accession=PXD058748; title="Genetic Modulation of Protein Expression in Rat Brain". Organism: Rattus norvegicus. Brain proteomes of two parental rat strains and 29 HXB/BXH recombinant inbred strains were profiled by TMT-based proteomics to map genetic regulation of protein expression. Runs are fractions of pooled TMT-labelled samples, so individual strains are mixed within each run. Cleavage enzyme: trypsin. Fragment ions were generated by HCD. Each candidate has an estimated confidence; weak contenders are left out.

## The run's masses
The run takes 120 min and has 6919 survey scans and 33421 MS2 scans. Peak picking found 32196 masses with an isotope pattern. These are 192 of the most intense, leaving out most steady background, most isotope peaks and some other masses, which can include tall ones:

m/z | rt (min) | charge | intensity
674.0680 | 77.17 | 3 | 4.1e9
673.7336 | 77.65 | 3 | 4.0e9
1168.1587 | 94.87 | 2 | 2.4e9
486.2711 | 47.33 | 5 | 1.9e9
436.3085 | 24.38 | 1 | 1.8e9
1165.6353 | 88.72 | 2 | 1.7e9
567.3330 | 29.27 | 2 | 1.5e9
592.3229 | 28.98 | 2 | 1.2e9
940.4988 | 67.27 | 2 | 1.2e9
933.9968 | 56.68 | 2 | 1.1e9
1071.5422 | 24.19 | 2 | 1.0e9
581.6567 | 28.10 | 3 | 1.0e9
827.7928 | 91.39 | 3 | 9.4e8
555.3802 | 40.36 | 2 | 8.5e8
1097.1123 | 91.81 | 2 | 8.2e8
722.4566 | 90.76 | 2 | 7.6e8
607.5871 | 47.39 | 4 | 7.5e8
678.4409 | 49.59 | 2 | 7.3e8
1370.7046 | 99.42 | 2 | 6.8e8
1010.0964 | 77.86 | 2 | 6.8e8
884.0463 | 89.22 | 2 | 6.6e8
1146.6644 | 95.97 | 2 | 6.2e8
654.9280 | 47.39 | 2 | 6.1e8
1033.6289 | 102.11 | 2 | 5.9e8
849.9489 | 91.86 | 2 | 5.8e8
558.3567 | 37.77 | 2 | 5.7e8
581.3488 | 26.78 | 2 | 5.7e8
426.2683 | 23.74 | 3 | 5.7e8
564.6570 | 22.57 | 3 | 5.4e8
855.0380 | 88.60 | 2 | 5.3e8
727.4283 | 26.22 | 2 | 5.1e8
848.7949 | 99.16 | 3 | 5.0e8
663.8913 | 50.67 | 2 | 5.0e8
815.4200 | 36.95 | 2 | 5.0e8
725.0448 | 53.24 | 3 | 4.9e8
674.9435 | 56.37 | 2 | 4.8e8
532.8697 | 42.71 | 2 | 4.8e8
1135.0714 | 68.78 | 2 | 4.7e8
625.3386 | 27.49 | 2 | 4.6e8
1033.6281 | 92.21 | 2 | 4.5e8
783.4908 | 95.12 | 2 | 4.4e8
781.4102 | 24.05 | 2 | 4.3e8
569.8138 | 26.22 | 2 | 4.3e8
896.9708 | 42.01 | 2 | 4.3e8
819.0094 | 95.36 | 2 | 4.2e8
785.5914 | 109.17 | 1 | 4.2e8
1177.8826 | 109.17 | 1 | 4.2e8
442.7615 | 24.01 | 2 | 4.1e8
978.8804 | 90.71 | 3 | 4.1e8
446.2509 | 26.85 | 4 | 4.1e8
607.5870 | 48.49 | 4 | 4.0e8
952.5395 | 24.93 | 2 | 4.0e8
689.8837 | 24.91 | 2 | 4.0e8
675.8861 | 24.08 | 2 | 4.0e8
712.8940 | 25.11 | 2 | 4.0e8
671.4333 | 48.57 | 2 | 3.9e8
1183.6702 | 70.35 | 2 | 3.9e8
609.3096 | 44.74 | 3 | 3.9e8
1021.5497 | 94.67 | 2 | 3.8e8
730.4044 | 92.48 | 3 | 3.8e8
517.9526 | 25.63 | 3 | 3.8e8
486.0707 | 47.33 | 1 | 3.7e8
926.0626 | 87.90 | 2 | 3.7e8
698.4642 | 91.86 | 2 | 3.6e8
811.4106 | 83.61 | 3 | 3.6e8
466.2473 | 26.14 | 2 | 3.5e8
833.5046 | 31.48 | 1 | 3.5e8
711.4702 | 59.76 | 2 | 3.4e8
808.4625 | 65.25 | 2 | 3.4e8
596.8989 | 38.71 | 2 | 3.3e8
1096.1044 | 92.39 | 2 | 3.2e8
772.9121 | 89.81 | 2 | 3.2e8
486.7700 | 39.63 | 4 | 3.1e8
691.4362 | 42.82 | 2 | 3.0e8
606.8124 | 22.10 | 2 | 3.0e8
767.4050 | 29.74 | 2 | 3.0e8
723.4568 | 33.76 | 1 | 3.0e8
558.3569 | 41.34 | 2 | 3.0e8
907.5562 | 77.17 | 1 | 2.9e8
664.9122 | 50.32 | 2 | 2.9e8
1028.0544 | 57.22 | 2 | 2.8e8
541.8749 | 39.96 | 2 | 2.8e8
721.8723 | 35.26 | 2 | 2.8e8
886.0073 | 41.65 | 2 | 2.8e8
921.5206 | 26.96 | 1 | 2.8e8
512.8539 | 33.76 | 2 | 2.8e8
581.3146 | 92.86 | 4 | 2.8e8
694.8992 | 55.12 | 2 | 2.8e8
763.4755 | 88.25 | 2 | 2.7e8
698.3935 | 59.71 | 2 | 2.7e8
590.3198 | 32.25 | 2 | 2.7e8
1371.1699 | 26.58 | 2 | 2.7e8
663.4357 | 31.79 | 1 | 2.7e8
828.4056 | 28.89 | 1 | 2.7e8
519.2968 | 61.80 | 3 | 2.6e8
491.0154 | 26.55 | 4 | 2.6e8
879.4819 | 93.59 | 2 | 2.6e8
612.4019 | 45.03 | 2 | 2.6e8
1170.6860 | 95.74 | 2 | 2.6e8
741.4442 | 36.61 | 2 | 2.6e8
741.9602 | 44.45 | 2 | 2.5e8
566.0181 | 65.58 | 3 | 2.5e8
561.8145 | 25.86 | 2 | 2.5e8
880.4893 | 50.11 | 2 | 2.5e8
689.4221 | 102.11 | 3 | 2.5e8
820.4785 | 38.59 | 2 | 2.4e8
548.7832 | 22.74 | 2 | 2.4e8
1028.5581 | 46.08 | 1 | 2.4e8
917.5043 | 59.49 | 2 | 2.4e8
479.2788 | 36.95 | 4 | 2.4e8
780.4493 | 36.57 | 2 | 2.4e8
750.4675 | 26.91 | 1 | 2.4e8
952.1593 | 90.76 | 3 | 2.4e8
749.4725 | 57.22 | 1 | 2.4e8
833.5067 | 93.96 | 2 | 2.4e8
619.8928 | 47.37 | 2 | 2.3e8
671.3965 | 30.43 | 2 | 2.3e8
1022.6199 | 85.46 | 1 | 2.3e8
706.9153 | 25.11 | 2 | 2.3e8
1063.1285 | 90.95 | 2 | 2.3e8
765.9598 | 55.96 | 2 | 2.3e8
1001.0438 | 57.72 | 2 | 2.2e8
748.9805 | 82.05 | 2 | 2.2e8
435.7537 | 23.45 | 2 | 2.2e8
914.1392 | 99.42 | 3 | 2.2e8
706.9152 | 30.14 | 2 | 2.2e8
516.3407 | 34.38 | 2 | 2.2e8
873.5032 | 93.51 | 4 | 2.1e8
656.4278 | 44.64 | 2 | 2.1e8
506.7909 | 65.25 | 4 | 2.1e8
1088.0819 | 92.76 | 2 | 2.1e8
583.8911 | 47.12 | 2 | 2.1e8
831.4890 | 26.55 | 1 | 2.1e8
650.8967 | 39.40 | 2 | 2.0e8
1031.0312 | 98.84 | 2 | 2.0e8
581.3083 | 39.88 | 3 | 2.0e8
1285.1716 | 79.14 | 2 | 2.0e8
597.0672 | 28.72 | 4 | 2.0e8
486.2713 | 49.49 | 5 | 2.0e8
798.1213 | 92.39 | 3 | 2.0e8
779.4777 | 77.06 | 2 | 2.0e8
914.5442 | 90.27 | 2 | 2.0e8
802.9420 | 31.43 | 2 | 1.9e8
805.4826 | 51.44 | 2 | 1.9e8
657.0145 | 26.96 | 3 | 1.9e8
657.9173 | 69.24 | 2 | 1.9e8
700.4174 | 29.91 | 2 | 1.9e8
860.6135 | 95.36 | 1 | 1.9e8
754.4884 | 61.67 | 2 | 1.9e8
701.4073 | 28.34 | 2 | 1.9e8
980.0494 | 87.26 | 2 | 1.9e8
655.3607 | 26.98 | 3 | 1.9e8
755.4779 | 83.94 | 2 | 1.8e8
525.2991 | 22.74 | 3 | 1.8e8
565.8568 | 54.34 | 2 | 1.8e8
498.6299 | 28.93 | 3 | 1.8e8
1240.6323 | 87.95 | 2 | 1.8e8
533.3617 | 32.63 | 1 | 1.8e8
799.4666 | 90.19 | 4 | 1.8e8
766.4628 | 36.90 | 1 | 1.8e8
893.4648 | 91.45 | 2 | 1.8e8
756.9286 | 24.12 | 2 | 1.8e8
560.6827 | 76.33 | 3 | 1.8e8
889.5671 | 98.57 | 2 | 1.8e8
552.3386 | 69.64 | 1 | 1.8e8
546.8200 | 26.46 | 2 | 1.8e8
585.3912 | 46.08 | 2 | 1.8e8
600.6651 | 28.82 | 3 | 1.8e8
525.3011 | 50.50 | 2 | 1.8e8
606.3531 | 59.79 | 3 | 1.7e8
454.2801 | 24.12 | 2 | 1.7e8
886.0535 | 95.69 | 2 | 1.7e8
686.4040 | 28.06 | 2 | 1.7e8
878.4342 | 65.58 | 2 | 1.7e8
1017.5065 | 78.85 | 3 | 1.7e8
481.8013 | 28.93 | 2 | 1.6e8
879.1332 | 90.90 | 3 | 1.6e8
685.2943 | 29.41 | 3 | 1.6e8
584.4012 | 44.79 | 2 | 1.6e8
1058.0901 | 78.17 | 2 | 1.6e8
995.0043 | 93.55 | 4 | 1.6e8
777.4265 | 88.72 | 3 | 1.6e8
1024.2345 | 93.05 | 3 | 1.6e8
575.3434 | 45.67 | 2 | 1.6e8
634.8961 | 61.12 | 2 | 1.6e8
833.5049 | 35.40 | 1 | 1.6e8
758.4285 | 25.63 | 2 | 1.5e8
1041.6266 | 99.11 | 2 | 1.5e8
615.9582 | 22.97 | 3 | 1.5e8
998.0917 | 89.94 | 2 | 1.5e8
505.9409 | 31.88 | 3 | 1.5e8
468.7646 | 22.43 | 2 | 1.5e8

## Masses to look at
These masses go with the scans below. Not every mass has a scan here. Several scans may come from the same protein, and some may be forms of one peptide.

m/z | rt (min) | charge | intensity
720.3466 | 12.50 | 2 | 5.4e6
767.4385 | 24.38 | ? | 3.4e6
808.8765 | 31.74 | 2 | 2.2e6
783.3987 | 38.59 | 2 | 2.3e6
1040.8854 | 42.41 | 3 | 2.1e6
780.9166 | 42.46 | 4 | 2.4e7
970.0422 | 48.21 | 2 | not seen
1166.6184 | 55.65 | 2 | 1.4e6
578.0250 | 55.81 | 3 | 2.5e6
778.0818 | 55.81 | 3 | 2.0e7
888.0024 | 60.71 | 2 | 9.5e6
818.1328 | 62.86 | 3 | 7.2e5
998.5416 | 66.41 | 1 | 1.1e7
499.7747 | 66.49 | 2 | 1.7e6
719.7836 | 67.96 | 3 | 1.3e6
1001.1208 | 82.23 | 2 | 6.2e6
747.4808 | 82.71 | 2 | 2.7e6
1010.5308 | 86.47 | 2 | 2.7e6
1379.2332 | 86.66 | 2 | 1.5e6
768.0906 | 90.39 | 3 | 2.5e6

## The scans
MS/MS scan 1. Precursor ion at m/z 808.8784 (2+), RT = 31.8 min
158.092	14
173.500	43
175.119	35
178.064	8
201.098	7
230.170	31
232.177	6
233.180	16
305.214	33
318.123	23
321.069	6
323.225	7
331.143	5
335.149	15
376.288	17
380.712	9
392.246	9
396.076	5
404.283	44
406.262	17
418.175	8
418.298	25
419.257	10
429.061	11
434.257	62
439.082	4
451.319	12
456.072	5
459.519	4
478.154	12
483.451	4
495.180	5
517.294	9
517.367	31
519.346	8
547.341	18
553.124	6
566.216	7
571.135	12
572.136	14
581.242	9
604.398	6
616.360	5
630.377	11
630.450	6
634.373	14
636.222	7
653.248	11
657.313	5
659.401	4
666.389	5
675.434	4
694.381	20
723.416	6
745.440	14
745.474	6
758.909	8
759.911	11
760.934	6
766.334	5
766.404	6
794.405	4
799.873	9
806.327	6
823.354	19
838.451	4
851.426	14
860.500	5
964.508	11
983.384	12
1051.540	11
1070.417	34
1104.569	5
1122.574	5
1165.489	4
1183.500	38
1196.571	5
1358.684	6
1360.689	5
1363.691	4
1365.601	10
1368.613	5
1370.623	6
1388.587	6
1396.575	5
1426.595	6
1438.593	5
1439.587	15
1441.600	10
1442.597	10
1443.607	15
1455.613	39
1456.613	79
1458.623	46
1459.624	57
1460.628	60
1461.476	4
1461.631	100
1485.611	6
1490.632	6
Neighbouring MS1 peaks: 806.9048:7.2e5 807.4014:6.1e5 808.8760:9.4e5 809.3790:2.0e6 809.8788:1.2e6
What each peak is: 175.119 (y1 +R), 335.149 (y2 +C(cam)), 495.180 (y3 +C(cam)), 566.216 (y4 +A), 653.248 (y5 +S), 766.334 (y6 +L), 823.354 (y7 +G), 983.384 (y8 +C(cam)), 1070.417 (y9 +S), 1183.500 (y10 +I), 434.257 (b1 +(tmtpro)-E), 547.341 (b2 +I), 634.373 (b3 +S), 794.405 (b4 +C(cam)), 851.426 (b5 +G), 964.508 (b6 +L), 1051.540 (b7 +S), 1122.574 (b8 +A), 158.092 (y1-NH3), 318.123 (y2-NH3), 478.154 (y3-NH3), 636.222 (y5-NH3), 806.327 (y7-NH3), 1165.489 (y10-H2O), 616.360 (b3-H2O), 1104.569 (b8-H2O), 406.262 (a1), 519.346 (a2), 766.404 (a4), 799.873 (parent-H2O^2+), 331.143 (int(C(cam)GL)), 418.175 (int(ISC(cam)G)), 305.214 (intact tag)
First choice: (tmtpro)-EISC(cam)GLSAC(cam)C(cam)R (near certain, 99%)

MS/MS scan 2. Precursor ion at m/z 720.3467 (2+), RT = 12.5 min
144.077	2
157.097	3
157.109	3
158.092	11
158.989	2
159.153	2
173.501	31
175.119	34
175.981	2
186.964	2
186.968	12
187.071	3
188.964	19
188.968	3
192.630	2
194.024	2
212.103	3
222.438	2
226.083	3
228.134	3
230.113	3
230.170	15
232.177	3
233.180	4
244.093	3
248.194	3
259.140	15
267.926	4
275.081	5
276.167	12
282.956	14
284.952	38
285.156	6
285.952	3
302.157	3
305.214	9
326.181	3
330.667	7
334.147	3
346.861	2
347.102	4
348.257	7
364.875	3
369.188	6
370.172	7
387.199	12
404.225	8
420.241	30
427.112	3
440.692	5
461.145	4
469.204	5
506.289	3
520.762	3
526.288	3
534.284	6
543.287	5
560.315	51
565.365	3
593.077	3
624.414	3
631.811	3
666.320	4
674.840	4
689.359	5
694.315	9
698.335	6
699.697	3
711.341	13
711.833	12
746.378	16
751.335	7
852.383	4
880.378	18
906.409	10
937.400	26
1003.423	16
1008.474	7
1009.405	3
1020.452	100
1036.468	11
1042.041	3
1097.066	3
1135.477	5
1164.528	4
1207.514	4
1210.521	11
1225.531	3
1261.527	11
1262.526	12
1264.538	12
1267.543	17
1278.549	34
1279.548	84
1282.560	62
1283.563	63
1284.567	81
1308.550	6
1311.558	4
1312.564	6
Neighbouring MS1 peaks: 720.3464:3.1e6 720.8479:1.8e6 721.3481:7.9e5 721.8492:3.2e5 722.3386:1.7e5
What each peak is: 175.119 (y1 +R), 276.167 (y2 +T), 404.225 (y3 +Q), 560.315 (y5 +GV), 689.359 (y6 +E), 746.378 (y7 +G), 906.409 (y8 +C(cam)), 1020.452 (y9 +N), 420.241 (b1 +(tmtpro)-D), 534.284 (b2 +N), 694.315 (b3 +C(cam)), 751.335 (b4 +G), 880.378 (b5 +E), 937.400 (b6 +G), 1036.468 (b7 +V), 1164.528 (b8 +Q), 157.109 (y1-H2O), 158.092 (y1-NH3), 259.140 (y2-NH3), 387.199 (y3-NH3), 543.287 (y5-NH3), 1003.423 (y9-NH3), 506.289 (a2), 666.320 (a3), 852.383 (a5), 1008.474 (a7), 711.341 (parent-H2O^2+), 711.833 (parent-NH3^2+), 226.083 (int(GEG-H2O)), 244.093 (int(GEG)), 285.156 (int(GVQ)), 347.102 (int(C(cam)GE)), 461.145 (int(NC(cam)GE)), 305.214 (intact tag)
First choice: (tmtpro)-DNC(cam)GEGVQTR (near certain, 99%)

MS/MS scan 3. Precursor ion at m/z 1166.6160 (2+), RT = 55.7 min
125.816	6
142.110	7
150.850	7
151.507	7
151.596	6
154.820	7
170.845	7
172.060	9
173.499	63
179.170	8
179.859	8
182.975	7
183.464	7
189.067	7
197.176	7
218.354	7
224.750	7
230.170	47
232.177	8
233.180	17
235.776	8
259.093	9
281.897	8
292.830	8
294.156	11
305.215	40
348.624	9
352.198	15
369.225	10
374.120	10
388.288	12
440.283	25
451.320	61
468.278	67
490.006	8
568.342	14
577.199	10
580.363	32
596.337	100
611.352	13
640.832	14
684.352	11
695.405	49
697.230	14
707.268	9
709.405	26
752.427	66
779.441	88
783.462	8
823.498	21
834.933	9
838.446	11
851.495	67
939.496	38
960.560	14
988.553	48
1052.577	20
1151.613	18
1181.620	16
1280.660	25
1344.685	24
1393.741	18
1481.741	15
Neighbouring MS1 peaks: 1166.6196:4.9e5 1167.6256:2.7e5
What each peak is: 451.320 (y1 +K(tmtpro)), 580.363 (y2 +E), 709.405 (y3 +E), 838.446 (y4 +E), 939.496 (y5 +T), 1052.577 (y6 +L), 1181.620 (y7 +E), 1344.685 (y8 +Y), 1481.741 (y9 +H), 468.278 (b1 +(tmtpro)-Y), 596.337 (b2 +Q), 695.405 (b3 +V), 752.427 (b4 +G), 851.495 (b5 +V), 988.553 (b6 +H), 1151.613 (b7 +Y), 1280.660 (b8 +E), 640.832 (b8^2+), 1393.741 (b9 +L), 440.283 (a1), 568.342 (a2), 823.498 (a5), 960.560 (a6), 259.093 (int(EE)), 294.156 (int(GVH)), 305.215 (intact tag)
First choice: (tmtpro)-YQVGVHYELTEEEK(tmtpro) (near certain, 99%)

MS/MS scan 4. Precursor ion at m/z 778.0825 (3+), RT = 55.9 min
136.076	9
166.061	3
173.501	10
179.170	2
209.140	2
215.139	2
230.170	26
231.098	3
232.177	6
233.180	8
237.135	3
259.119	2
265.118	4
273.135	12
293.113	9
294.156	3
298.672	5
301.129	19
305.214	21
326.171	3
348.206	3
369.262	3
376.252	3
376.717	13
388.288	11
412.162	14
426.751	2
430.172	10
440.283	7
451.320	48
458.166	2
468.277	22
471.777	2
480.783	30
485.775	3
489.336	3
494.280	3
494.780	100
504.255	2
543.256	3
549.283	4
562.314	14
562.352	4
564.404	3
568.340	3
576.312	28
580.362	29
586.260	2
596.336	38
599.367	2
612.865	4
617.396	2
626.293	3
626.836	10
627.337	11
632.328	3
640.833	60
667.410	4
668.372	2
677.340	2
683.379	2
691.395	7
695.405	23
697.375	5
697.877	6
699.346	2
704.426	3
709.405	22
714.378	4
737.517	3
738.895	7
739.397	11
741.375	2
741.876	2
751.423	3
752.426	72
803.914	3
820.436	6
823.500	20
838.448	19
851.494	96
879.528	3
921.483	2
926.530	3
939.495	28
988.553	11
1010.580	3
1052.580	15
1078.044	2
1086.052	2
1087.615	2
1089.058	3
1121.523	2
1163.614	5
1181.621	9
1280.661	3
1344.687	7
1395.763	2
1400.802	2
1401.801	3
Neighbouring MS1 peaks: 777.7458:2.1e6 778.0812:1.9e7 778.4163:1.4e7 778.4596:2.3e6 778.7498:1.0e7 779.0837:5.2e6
Same neutral mass as scan 3, at another charge and at about the same time. The peaks in common include scan 3's y1, y2, y3, y4, y5, y6, y7 and y8.
What each peak is: 451.320 (y1 +K(tmtpro)), 580.362 (y2 +E), 709.405 (y3 +E), 838.448 (y4 +E), 939.495 (y5 +T), 1052.580 (y6 +L), 1181.621 (y7 +E), 1344.687 (y8 +Y), 741.375 (y9^2+ +H), 468.277 (b1 +(tmtpro)-Y), 596.336 (b2 +Q), 695.405 (b3 +V), 752.426 (b4 +G), 851.494 (b5 +V), 988.553 (b6 +H), 494.780 (b6^2+), 576.312 (b7^2+ +Y), 1280.661 (b8 +E), 640.833 (b8^2+), 697.375 (b9^2+ +L), 562.352 (y2-H2O), 691.395 (y3-H2O), 820.436 (y4-H2O), 921.483 (y5-H2O), 1163.614 (y7-H2O), 485.775 (b6-H2O^2+), 738.895 (b10-H2O^2+), 803.914 (b11-NH3^2+), 440.283 (a1), 568.340 (a2), 667.410 (a3), 823.500 (a5), 209.140 (int(VH-CO)), 215.139 (int(LT)), 231.098 (int(TE)), 237.135 (int(VH)), 265.118 (int(YE-CO)), 273.135 (int(HY-CO)), 293.113 (int(YE)), 294.156 (int(GVH)), 301.129 (int(HY)), 412.162 (int(HYE-H2O)), 430.172 (int(HYE)), 543.256 (int(HYEL)), 136.076 (Imm-Y), 305.214 (intact tag), 697.877 (b9^2+ isotope), 739.397 (b10-H2O^2+ isotope), 741.876 (y9^2+ isotope)
First choice: (tmtpro)-YQVGVHYELTEEEK(tmtpro) (near certain, 99%)

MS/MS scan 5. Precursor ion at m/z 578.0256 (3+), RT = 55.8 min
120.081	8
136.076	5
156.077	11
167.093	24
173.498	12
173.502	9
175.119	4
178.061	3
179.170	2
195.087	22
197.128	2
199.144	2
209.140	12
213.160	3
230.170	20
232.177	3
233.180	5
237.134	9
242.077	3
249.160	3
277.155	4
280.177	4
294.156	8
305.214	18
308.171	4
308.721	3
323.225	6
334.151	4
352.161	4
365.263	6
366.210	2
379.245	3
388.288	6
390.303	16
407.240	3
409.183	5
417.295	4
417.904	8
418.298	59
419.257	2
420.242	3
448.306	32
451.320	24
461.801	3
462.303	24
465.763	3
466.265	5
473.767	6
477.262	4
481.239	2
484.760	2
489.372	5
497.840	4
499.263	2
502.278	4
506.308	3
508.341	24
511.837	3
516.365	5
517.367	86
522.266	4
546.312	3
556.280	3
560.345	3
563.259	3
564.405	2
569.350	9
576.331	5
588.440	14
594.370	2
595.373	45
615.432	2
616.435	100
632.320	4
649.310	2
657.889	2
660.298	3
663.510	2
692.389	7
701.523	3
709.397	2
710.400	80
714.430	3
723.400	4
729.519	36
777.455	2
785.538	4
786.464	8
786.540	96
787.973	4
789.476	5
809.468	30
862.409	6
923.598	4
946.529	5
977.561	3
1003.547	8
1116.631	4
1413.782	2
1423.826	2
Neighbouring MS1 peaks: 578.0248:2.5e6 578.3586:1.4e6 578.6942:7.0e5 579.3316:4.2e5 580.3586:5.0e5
What each peak is: 451.320 (y1 +K(tmtpro)), 710.400 (y4 +GSD), 809.468 (y5 +V), 1003.547 (y7 +HG), 502.278 (y7^2+), 1116.631 (y8 +L), 517.367 (b2 +(tmtpro)-VL), 616.435 (b3 +V), 729.519 (b4 +L), 923.598 (b6 +HG), 462.303 (b6^2+), 511.837 (b7^2+ +V), 692.389 (y4-H2O), 489.372 (a2), 588.440 (a3), 701.523 (a4), 294.156 (int(HGV)), 308.171 (int(LHG)), 407.240 (int(VLHG)), 305.214 (intact tag)
First choice: (tmtpro)-VLVLHGVGSDK(tmtpro) (toss-up, 45%) or (tmtpro)-VLVLGHGVSDK(tmtpro) (long shot, 15%) or (tmtpro)-VLVLHGGVSDK(tmtpro) (long shot, 5%)

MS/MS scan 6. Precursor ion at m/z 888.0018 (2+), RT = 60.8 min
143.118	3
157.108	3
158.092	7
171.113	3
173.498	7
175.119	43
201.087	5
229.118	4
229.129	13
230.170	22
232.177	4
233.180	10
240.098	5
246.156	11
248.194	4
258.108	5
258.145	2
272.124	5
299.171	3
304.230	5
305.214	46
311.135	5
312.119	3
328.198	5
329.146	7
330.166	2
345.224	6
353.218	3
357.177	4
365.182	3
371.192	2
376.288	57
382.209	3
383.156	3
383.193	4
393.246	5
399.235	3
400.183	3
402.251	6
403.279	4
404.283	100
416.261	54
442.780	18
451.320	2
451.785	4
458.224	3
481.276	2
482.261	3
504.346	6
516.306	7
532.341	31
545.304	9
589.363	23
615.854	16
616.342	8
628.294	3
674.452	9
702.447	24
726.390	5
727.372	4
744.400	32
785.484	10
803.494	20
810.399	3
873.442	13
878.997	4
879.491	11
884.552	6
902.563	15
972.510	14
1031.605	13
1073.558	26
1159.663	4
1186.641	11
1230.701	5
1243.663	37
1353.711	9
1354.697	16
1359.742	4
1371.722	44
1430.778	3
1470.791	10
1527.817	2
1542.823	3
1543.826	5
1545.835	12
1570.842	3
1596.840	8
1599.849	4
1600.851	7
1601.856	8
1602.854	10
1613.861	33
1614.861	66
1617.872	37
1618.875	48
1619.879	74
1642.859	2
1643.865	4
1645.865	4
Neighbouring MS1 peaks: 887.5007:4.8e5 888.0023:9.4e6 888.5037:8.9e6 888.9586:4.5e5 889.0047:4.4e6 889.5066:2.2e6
What each peak is: 175.119 (y1 +R), 246.156 (y2 +A), 345.224 (y3 +V), 416.261 (y4 +A), 545.304 (y5 +E), 616.342 (y6 +A), 744.400 (y7 +Q), 873.442 (y8 +E), 972.510 (y9 +V), 1073.558 (y10 +T), 1186.641 (y11 +L), 1243.663 (y12 +G), 1371.722 (y13 +Q), 404.283 (b1 +(tmtpro)-V), 532.341 (b2 +Q), 589.363 (b3 +G), 702.447 (b4 +L), 803.494 (b5 +T), 902.563 (b6 +V), 1031.605 (b7 +E), 1159.663 (b8 +Q), 1230.701 (b9 +A), 1359.742 (b10 +E), 1430.778 (b11 +A), 157.108 (y1-H2O), 158.092 (y1-NH3), 229.129 (y2-NH3), 328.198 (y3-NH3), 399.235 (y4-NH3), 726.390 (y7-H2O), 727.372 (y7-NH3), 1353.711 (y13-H2O), 1354.697 (y13-NH3), 785.484 (b5-H2O), 884.552 (b6-H2O), 376.288 (a1), 504.346 (a2), 674.452 (a4), 878.997 (parent-H2O^2+), 879.491 (parent-NH3^2+), 143.118 (int(GL-CO)), 171.113 (int(GL)), 201.087 (int(AE)), 229.118 (int(VE)), 240.098 (int(EQ-H2O)), 258.108 (int(EQ)), 272.124 (int(AEA)), 299.171 (int(QGL)), 311.135 (int(EQA-H2O)), 329.146 (int(EQA)), 330.166 (int(TVE)), 357.177 (int(VEQ)), 371.192 (int(AEAV)), 400.183 (int(QAEA)), 458.224 (int(TVEQ)), 305.214 (intact tag)
First choice: (tmtpro)-VQGLTVEQAEAVAR (near certain, 99%)

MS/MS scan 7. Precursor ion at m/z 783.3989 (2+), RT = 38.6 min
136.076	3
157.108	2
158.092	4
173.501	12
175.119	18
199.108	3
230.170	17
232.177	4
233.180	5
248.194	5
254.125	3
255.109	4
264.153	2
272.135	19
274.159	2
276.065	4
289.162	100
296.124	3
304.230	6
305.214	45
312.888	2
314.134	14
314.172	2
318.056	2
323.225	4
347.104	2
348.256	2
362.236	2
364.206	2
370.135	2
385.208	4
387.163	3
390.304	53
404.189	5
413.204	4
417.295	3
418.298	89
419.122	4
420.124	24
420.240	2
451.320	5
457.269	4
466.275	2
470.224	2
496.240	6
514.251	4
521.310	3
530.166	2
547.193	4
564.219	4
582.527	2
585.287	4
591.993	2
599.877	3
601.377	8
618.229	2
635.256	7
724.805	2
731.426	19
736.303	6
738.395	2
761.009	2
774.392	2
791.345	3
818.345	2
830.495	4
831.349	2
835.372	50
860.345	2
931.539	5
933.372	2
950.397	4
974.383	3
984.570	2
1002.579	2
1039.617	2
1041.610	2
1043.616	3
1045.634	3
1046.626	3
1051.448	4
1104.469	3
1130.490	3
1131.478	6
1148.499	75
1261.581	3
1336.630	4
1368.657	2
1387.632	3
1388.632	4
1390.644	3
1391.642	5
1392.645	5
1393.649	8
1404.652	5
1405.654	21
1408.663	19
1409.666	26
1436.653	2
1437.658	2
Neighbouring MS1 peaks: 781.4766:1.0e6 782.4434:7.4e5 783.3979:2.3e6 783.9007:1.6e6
What each peak is: 175.119 (y1 +R), 289.162 (y2 +N), 404.189 (y3 +D), 564.219 (y4 +C(cam)), 635.256 (y5 +A), 736.303 (y6 +T), 835.372 (y7 +V), 950.397 (y8 +D), 1051.448 (y9 +T), 1148.499 (y10 +P), 418.298 (b1 +(tmtpro)-L), 731.426 (b4 +PTD), 830.495 (b5 +V), 931.539 (b6 +T), 1002.579 (b7 +A), 157.108 (y1-H2O), 158.092 (y1-NH3), 272.135 (y2-NH3), 387.163 (y3-NH3), 547.193 (y4-NH3), 618.229 (y5-NH3), 818.345 (y7-NH3), 933.372 (y8-NH3), 1130.490 (y10-H2O), 1131.478 (y10-NH3), 984.570 (b7-H2O), 390.304 (a1), 774.392 (parent-H2O^2+), 199.108 (int(PT)), 276.065 (int(C(cam)D)), 296.124 (int(PTD-H2O)), 314.134 (int(PTD)), 347.104 (int(AC(cam)D)), 413.204 (int(PTDV)), 514.251 (int(PTDVT)), 585.287 (int(PTDVTA)), 305.214 (intact tag)
First choice: (tmtpro)-LPTDVTAC(cam)DNR (near certain, 99%)

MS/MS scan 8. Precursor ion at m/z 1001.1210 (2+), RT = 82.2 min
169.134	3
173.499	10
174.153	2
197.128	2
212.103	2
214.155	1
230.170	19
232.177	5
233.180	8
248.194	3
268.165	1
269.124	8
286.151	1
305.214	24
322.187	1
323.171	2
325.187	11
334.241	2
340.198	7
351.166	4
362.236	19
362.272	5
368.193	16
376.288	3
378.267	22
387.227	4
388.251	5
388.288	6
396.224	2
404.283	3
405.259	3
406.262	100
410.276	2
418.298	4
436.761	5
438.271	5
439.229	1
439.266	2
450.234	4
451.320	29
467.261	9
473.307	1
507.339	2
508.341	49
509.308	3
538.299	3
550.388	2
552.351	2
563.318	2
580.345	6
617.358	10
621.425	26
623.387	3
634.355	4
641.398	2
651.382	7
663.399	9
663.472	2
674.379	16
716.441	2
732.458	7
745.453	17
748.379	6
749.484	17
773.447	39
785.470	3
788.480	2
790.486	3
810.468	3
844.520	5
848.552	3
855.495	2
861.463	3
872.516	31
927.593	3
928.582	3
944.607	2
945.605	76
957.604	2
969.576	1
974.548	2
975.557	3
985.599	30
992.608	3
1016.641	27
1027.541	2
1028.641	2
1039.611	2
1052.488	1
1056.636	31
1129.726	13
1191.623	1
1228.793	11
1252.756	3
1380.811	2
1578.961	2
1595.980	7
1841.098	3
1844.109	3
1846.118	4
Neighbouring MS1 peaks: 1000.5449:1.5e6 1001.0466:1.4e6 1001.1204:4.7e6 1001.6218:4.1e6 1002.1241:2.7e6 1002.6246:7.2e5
What each peak is: 451.320 (y1 +K(tmtpro)), 508.341 (y2 +G), 621.425 (y3 +L), 749.484 (y4 +Q), 848.552 (y5 +V), 945.605 (y6 +P), 1016.641 (y7 +A), 1129.726 (y8 +L), 1228.793 (y9 +V), 1595.980 (y13), 406.262 (b1 +(tmtpro)-T), 617.358 (b3 +PN), 674.379 (b4 +G), 773.447 (b5 +V), 872.516 (b6 +V), 985.599 (b7 +L), 1056.636 (b8 +A), 1252.756 (b10 +PV), 1380.811 (b11 +Q), 732.458 (y4-NH3), 928.582 (y6-NH3), 1578.961 (y13-NH3), 855.495 (b6-NH3), 1039.611 (b8-NH3), 378.267 (a1), 745.453 (a5), 844.520 (a6), 957.604 (a7), 1028.641 (a8), 992.608 (parent-NH3^2+), 169.134 (int(PV-CO)), 197.128 (int(PV)), 212.103 (int(PN)), 268.165 (int(APV)), 269.124 (int(PNG)), 325.187 (int(PVQ)), 368.193 (int(PNGV)), 396.224 (int(APVQ)), 438.271 (int(PVQL)), 467.261 (int(PNGVV)), 580.345 (int(PNGVVL)), 305.214 (intact tag)
First choice: (tmtpro)-TPNGVVLAPVQLGK(tmtpro) (near certain, 99%)

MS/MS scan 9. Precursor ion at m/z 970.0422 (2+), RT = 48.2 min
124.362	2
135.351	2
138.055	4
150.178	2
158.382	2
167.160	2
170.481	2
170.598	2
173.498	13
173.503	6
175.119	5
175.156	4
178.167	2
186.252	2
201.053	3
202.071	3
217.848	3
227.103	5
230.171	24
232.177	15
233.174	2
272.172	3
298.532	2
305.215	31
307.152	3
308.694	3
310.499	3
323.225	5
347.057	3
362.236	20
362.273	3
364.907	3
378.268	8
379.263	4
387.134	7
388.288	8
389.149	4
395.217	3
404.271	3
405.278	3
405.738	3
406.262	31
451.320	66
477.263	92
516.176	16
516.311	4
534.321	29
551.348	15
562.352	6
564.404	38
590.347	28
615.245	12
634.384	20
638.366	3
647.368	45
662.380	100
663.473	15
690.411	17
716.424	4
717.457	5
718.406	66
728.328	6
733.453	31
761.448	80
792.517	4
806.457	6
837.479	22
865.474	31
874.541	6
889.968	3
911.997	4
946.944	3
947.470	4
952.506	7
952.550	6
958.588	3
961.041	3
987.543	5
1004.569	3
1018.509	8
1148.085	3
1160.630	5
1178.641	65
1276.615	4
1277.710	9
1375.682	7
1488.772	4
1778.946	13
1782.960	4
What each peak is: 451.320 (y1 +K(tmtpro)), 564.404 (y2 +L), 663.473 (y3 +V), 792.517 (y4 +E), 952.550 (y5 +C(cam)), 1178.641 (y7 +PE), 1277.710 (y8 +V), 406.262 (b1 +(tmtpro)-T), 534.321 (b2 +Q), 662.380 (b3 +Q), 761.448 (b4 +V), 987.543 (b6 +PE), 1276.615 (b8 +C(cam)E), 1375.682 (b9 +V), 1488.772 (b10 +L), 1160.630 (y7-H2O), 516.311 (b2-H2O), 378.268 (a1), 634.384 (a3), 733.453 (a4), 961.041 (parent-H2O^2+), 227.103 (int(PE)), 387.134 (int(PEC(cam))), 389.149 (int(C(cam)EV)), 516.176 (int(PEC(cam)E)), 615.245 (int(PEC(cam)EV)), 728.328 (int(PEC(cam)EVL)), 305.215 (intact tag)
First choice: (tmtpro)-TQQVPEC(cam)EVLK(tmtpro) (near certain, 99%)

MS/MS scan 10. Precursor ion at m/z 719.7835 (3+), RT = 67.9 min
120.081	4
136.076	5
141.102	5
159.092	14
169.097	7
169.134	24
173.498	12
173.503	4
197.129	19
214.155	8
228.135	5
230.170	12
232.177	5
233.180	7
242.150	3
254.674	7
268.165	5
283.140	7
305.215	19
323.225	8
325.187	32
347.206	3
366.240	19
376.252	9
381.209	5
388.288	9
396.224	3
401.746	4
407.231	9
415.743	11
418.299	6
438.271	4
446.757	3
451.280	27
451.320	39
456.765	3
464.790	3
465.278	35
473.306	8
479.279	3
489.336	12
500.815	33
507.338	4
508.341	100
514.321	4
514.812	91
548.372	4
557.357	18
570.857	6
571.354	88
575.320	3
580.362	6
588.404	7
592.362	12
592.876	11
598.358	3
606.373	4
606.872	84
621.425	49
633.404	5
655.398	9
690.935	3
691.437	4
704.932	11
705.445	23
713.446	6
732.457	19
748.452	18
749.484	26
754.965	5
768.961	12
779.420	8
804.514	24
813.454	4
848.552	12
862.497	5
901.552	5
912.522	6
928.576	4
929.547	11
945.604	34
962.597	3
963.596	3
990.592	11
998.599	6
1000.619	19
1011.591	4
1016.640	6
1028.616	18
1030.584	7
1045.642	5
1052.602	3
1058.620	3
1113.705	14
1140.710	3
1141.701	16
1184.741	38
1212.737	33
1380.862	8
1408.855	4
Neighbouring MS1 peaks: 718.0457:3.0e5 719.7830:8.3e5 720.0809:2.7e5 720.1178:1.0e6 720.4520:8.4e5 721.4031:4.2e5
Relative to scan 8, the neutral mass is about 156.10 Da heavier. Recurring here: that scan's y1, y2, y3, y4, y5, y6 and y7. Moved by the same mass: scan 8's b5 to 929.547 (b6 here), b6 to 1028.616 (b7 here), b7 to 1141.701 (b8 here), b8 to 1212.737 (b9 here), b10 to 1408.855 (b11 here).
What each peak is: 451.320 (y1 +K(tmtpro)), 508.341 (y2 +G), 254.674 (y2^2+), 621.425 (y3 +L), 749.484 (y4 +Q), 848.552 (y5 +V), 945.604 (y6 +P), 473.306 (y6^2+), 1016.640 (y7 +A), 415.743 (b5^2+), 929.547 (b6 +V), 465.278 (b6^2+), 1028.616 (b7 +V), 514.812 (b7^2+), 1141.701 (b8 +L), 571.354 (b8^2+), 1212.737 (b9 +A), 606.872 (b9^2+), 655.398 (b10^2+ +P), 1408.855 (b11 +V), 704.932 (b11^2+), 768.961 (b12^2+ +Q), 732.457 (y4-NH3), 928.576 (y6-NH3), 464.790 (y6-NH3^2+), 813.454 (b5-NH3), 407.231 (b5-NH3^2+), 912.522 (b6-NH3), 456.765 (b6-NH3^2+), 1011.591 (b7-NH3), 598.358 (b9-NH3^2+), 901.552 (a6), 1000.619 (a7), 1113.705 (a8), 1184.741 (a9), 1380.862 (a11), 141.102 (int(AP-CO)), 169.097 (int(AP)), 169.134 (int(PV-CO)), 197.129 (int(PV)), 214.155 (int(QL-CO)), 228.135 (int(VQ)), 242.150 (int(QL)), 268.165 (int(APV)), 325.187 (int(PVQ)), 396.224 (int(APVQ)), 438.271 (int(PVQL)), 305.215 (intact tag)
First choice: (tmtpro)-RTPNGVVLAPVQLGK(tmtpro) (near certain, 99%)

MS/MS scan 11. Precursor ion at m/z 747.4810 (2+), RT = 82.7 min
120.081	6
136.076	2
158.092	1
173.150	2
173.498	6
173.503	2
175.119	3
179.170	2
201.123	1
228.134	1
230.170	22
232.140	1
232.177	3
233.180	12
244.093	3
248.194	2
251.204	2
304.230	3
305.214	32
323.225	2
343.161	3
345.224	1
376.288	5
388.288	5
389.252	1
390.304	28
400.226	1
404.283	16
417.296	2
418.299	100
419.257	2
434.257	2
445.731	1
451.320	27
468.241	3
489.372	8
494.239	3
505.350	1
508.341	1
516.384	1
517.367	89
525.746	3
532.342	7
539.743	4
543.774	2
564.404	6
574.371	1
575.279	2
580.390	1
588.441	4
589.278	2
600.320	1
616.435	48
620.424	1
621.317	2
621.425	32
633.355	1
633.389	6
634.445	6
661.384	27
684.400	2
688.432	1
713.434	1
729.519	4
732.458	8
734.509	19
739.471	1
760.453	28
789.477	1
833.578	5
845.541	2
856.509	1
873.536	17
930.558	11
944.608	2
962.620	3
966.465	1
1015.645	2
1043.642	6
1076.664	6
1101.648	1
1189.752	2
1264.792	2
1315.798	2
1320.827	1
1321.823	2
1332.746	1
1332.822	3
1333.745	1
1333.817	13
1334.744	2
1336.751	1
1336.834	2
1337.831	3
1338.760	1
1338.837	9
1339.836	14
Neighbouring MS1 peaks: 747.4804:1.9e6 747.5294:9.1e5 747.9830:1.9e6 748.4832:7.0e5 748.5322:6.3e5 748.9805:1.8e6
What each peak is: 451.320 (y1 +K(tmtpro)), 564.404 (y2 +L), 621.425 (y3 +G), 734.509 (y4 +I), 833.578 (y5 +V), 417.296 (y5^2+), 962.620 (y6 +E), 1076.664 (y7 +N), 418.299 (b1 +(tmtpro)-L), 532.342 (b2 +N), 661.384 (b3 +E), 760.453 (b4 +V), 873.536 (b5 +I), 930.558 (b6 +G), 1043.642 (b7 +L), 944.608 (y6-H2O), 856.509 (b5-NH3), 390.304 (a1), 633.389 (a3), 732.458 (a4), 845.541 (a5), 1015.645 (a7), 244.093 (int(NE)), 343.161 (int(NEV)), 305.214 (intact tag)
First choice: (tmtpro)-LNEVIGLK(tmtpro) (near certain, 99%)

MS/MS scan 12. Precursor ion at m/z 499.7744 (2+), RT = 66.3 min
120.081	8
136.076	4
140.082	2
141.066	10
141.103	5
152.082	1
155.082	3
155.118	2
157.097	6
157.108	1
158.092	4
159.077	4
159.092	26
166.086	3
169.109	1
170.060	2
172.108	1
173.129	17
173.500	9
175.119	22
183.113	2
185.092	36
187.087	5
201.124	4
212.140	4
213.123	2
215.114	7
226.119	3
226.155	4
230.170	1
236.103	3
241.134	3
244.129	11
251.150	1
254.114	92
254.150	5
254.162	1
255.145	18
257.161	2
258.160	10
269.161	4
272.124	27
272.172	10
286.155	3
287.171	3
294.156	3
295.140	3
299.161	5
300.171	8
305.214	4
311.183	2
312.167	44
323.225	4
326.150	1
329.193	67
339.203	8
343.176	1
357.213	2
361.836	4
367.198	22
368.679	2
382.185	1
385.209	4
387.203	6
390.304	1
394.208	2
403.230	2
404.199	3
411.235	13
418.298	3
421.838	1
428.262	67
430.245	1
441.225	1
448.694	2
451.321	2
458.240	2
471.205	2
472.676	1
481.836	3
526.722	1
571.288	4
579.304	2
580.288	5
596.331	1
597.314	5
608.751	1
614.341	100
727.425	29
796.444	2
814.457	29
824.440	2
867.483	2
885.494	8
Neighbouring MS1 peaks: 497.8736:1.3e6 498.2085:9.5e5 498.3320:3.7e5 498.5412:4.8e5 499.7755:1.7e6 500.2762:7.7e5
What each peak is: 175.119 (y1 +R), 272.172 (y2 +P), 329.193 (y3 +G), 428.262 (y4 +V), 614.341 (y5 +W), 727.425 (y6 +L), 814.457 (y7 +S), 885.494 (y8 +A), 185.092 (b2 +(ac)-AA), 272.124 (b3 +S), 385.209 (b4 +L), 571.288 (b5 +W), 157.108 (y1-H2O), 158.092 (y1-NH3), 254.162 (y2-H2O), 255.145 (y2-NH3), 311.183 (y3-H2O), 312.167 (y3-NH3), 411.235 (y4-NH3), 597.314 (y5-NH3), 299.161 (y5-NH3^2+), 796.444 (y7-H2O), 867.483 (y8-H2O), 254.114 (b3-H2O), 367.198 (b4-H2O), 157.097 (a2), 244.129 (a3), 357.213 (a4), 141.066 (int(AS-H2O)), 155.082 (int(GP)), 159.077 (int(AS)), 173.129 (int(SL-CO)), 183.113 (int(SL-H2O)), 201.124 (int(SL)), 254.150 (int(VGP)), 258.160 (int(WV-CO)), 286.155 (int(WV)), 300.171 (int(LW)), 343.176 (int(WVG)), 387.203 (int(SLW)), 458.240 (int(ASLW)), 159.092 (Imm-W)
First choice: (ac)-AASLWVGPR (near certain, 99%)

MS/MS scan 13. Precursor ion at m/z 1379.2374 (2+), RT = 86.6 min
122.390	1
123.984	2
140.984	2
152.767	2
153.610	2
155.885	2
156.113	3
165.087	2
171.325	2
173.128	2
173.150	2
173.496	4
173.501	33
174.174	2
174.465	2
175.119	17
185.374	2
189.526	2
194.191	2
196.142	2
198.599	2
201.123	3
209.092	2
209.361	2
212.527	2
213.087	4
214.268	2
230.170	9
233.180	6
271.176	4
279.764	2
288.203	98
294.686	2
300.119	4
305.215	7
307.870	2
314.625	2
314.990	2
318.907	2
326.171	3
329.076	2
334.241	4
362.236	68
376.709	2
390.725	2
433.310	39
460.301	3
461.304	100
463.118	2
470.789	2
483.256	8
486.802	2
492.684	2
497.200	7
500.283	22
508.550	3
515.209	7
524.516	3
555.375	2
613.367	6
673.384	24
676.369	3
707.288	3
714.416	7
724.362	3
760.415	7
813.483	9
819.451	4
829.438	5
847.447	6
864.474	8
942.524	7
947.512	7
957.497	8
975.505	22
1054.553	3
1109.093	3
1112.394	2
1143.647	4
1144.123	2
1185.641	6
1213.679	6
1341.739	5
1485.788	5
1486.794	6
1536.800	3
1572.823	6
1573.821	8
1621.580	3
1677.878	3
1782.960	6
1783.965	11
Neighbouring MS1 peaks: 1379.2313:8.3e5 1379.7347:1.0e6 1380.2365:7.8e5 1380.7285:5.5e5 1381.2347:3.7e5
What each peak is: 175.119 (y1 +R), 288.203 (y2 +L), 500.283 (y4 +PD), 613.367 (y5 +L), 714.416 (y6 +T), 813.483 (y7 +V), 942.524 (y8 +E), 1213.679 (y11 +ATV), 1341.739 (y13 +GA), 1485.788 (y15 +GS), 1572.823 (y16 +S), 1782.960 (y18 +PI), 362.236 (b1 +(tmtpro)-G), 461.304 (b2 +V), 673.384 (b4 +PD), 760.415 (b5 +S), 847.447 (b6 +S), 975.505 (b7 +Q), 1185.641 (b9 +PI), 271.176 (y2-NH3), 483.256 (y4-NH3), 829.438 (b6-H2O), 957.497 (b7-H2O), 1054.553 (b8-H2O), 334.241 (a1), 433.310 (a2), 819.451 (a6), 947.512 (a7), 173.128 (int(IS-CO)), 201.123 (int(IS)), 213.087 (int(PD)), 300.119 (int(PDS)), 326.171 (int(LPD)), 515.209 (int(PDSSQ)), 305.215 (intact tag), 1486.794 (y15 isotope), 1573.821 (y16 isotope), 1783.965 (y18 isotope)
First choice: (tmtpro)-GVPDSSQPISGSGAATVEVTLPDLR (near certain, 99%)

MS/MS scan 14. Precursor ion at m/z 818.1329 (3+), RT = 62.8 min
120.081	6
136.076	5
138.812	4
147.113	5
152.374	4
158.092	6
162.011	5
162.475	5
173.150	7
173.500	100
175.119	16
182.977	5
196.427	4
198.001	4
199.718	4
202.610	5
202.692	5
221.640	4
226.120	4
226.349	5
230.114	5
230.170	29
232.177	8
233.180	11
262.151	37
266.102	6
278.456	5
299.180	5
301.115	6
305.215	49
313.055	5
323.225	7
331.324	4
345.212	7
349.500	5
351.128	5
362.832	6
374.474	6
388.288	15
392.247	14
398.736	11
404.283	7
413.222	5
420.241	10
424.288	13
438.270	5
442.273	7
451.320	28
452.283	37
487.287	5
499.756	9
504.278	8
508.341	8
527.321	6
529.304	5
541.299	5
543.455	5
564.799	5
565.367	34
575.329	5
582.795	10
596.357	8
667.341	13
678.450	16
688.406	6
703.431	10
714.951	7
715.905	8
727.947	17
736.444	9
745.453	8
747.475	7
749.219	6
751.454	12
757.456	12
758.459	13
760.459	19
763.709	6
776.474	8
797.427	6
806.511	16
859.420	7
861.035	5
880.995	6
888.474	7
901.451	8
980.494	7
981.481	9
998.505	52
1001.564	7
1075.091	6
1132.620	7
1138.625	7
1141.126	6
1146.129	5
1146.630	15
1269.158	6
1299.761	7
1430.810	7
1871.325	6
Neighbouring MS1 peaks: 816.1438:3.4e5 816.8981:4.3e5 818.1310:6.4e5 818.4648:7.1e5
What each peak is: 175.119 (y1 +R), 262.151 (y2 +S), 504.278 (y4 +LE), 667.341 (y5 +Y), 901.451 (y7 +PH), 998.505 (y8 +P), 499.756 (y8^2+), 1430.810 (y9 +K(tmtpro)), 715.905 (y9^2+), 452.283 (b1 +(tmtpro)-F), 565.367 (b2 +I), 678.450 (b3 +I), 806.511 (b4 +Q), 727.947 (b7^2+ +SEK(tmtpro)), 776.474 (b8^2+ +P), 158.092 (y1-NH3), 980.494 (y8-H2O), 981.481 (y8-NH3), 424.288 (a1), 120.081 (Imm-F), 136.076 (Imm-Y), 305.215 (intact tag)
First choice: (tmtpro)-FIIQSEK(tmtpro)PPHYLESR (near certain, 99%)

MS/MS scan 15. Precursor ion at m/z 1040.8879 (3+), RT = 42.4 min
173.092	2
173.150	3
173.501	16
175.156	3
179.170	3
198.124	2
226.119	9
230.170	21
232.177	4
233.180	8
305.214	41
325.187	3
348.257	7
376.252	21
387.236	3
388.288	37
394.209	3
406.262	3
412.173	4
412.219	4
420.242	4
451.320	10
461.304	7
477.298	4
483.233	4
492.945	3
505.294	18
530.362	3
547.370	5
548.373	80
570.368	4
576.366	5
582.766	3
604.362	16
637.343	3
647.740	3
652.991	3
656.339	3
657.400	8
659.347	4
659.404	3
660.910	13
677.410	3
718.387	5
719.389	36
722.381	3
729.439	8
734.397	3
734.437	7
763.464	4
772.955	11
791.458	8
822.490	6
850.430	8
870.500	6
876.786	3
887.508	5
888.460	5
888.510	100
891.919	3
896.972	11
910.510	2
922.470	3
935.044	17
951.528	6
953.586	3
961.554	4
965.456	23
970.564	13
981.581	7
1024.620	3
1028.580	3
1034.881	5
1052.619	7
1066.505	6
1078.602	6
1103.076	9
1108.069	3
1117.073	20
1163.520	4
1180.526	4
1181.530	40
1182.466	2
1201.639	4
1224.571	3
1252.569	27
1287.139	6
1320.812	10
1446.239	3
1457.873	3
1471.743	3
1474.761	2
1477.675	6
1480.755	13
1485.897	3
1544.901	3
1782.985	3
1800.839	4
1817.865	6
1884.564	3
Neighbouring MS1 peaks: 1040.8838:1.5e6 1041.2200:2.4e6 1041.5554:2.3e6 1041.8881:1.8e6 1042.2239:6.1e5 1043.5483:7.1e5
What each peak is: 451.320 (y1 +K(tmtpro)), 548.373 (y2 +P), 677.410 (y3 +E), 734.437 (y4 +G), 791.458 (y5 +G), 888.510 (y6 +P), 1320.812 (y7 +K(tmtpro)), 660.910 (y7^2+), 1457.873 (y8 +H), 729.439 (y8^2+), 1544.901 (y9 +S), 772.955 (y9^2+), 822.490 (y10^2+ +V), 935.044 (y12^2+ +PQ), 970.564 (y13^2+ +A), 1078.602 (y15^2+ +TD), 1201.639 (y17^2+ +MD), 376.252 (b1 +(tmtpro)-A), 505.294 (b2 +E), 604.362 (b3 +V), 719.389 (b4 +D), 850.430 (b5 +M), 965.456 (b6 +D), 1066.505 (b7 +T), 1181.530 (b8 +D), 1252.569 (b9 +A), 1477.675 (b11 +PQ), 1800.839 (b14 +VSH), 1117.073 (b15^2+ +K(tmtpro)), 1287.139 (b19^2+), 530.362 (y2-H2O), 659.404 (y3-H2O), 870.500 (y6-H2O), 961.554 (y13-H2O^2+), 1163.520 (b8-H2O), 891.919 (b14-H2O^2+), 1108.069 (b15-H2O^2+), 348.257 (a1), 477.298 (a2), 576.366 (a3), 1224.571 (a9), 1034.881 (parent-H2O^3+), 198.124 (int(PQ-CO)), 226.119 (int(PQ)), 325.187 (int(PQV)), 412.219 (int(PQVS)), 570.368 (int(HK(tmtpro))), 657.400 (int(SHK(tmtpro))), 981.581 (int(PQVSHK(tmtpro))), 305.214 (intact tag)
First choice: (tmtpro)-AEVDMDTDAPQVSHK(tmtpro)PGGEPK(tmtpro) (near certain, 99%)

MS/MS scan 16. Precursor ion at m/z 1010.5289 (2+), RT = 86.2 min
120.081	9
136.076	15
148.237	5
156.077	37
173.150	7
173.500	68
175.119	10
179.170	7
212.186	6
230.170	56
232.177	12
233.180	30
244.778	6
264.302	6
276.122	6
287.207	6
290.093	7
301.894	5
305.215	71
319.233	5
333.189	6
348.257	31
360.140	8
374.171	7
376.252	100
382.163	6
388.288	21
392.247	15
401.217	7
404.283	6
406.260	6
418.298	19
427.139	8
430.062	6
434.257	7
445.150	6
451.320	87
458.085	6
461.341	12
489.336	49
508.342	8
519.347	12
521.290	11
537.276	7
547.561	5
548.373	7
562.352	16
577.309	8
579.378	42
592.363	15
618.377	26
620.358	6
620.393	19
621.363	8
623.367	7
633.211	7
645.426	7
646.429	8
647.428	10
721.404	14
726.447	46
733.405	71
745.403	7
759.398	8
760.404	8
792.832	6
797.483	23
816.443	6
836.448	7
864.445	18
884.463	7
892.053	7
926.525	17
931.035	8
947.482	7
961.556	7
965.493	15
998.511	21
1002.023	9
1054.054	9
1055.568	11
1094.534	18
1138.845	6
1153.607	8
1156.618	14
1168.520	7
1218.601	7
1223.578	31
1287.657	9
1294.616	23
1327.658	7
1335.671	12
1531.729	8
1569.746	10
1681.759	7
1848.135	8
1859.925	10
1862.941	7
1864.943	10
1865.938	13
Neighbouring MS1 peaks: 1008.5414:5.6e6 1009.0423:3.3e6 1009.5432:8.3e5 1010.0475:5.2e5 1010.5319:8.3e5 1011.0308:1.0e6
What each peak is: 451.320 (y1 +K(tmtpro)), 579.378 (y2 +Q), 726.447 (y3 +F), 797.483 (y4 +A), 926.525 (y5 +E), 1055.568 (y6 +E), 1156.618 (y7 +T), 1287.657 (y8 +M), 1531.729 (y10 +ED), 376.252 (b1 +(tmtpro)-A), 489.336 (b2 +I), 618.377 (b3 +E), 733.405 (b4 +D), 864.445 (b5 +M), 965.493 (b6 +T), 1094.534 (b7 +E), 1223.578 (b8 +E), 1294.616 (b9 +A), 1569.746 (b11 +FQ), 562.352 (y2-NH3), 947.482 (b6-H2O), 348.257 (a1), 461.341 (a2), 836.448 (a5), 1002.023 (parent-NH3^2+), 360.140 (int(TEE)), 120.081 (Imm-F), 305.215 (intact tag)
First choice: (tmtpro)-AIEDMTEEAFQK(tmtpro) (near certain, 99%)

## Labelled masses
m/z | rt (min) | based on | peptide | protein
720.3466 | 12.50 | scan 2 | (tmtpro)-DNC(cam)GEGVQTR | Thsd7a
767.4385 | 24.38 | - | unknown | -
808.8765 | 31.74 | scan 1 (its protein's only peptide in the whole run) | (tmtpro)-EISC(cam)GLSAC(cam)C(cam)R | Usp32 (rests on one peptide)
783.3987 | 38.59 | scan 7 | (tmtpro)-LPTDVTAC(cam)DNR | Nudcd1
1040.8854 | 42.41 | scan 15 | (tmtpro)-AEVDMDTDAPQVSHK(tmtpro)PGGEPK(tmtpro) | Dync1h1
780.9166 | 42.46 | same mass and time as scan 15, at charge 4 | (tmtpro)-AEVDMDTDAPQVSHK(tmtpro)PGGEPK(tmtpro) | Dync1h1
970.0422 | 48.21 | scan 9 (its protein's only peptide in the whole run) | (tmtpro)-TQQVPEC(cam)EVLK(tmtpro) | Epb41l3 (rests on one peptide)
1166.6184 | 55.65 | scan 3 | (tmtpro)-YQVGVHYELTEEEK(tmtpro) | Dync1h1
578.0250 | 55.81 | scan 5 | (tmtpro)-VLVLHGVGSDK(tmtpro) (only a guess) | -
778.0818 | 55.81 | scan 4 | (tmtpro)-YQVGVHYELTEEEK(tmtpro) | Dync1h1
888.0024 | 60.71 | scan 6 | (tmtpro)-VQGLTVEQAEAVAR | Dync1h1
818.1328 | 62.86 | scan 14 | (tmtpro)-FIIQSEK(tmtpro)PPHYLESR | Ide
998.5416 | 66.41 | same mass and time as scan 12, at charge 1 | (ac)-AASLWVGPR | Anxa3
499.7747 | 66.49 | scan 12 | (ac)-AASLWVGPR | Anxa3
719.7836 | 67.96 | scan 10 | (tmtpro)-RTPNGVVLAPVQLGK(tmtpro) | Dync1h1
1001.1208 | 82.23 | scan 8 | (tmtpro)-TPNGVVLAPVQLGK(tmtpro) | Dync1h1
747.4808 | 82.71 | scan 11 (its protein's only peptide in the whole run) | (tmtpro)-LNEVIGLK(tmtpro) | Baiap3 (rests on one peptide)
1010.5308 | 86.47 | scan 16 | (tmtpro)-AIEDMTEEAFQK(tmtpro) | Ide
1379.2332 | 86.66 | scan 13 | (tmtpro)-GVPDSSQPISGSGAATVEVTLPDLR | Rtn3
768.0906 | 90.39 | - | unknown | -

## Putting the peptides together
- Scans 3, 4, 6, 8, 10 and 15: 5 peptides of Cytoplasmic dynein 1 heavy chain 1 (Dync1h1, P38650). These scans cover residues 932-952, 1002-1015, 2641-2655 and 3922-3935 of its 4644 residues.
- Scans 14 and 16: 2 peptides of Insulin-degrading enzyme (Ide, P35559). These scans cover residues 848-862 and 873-884 of its 1019 residues.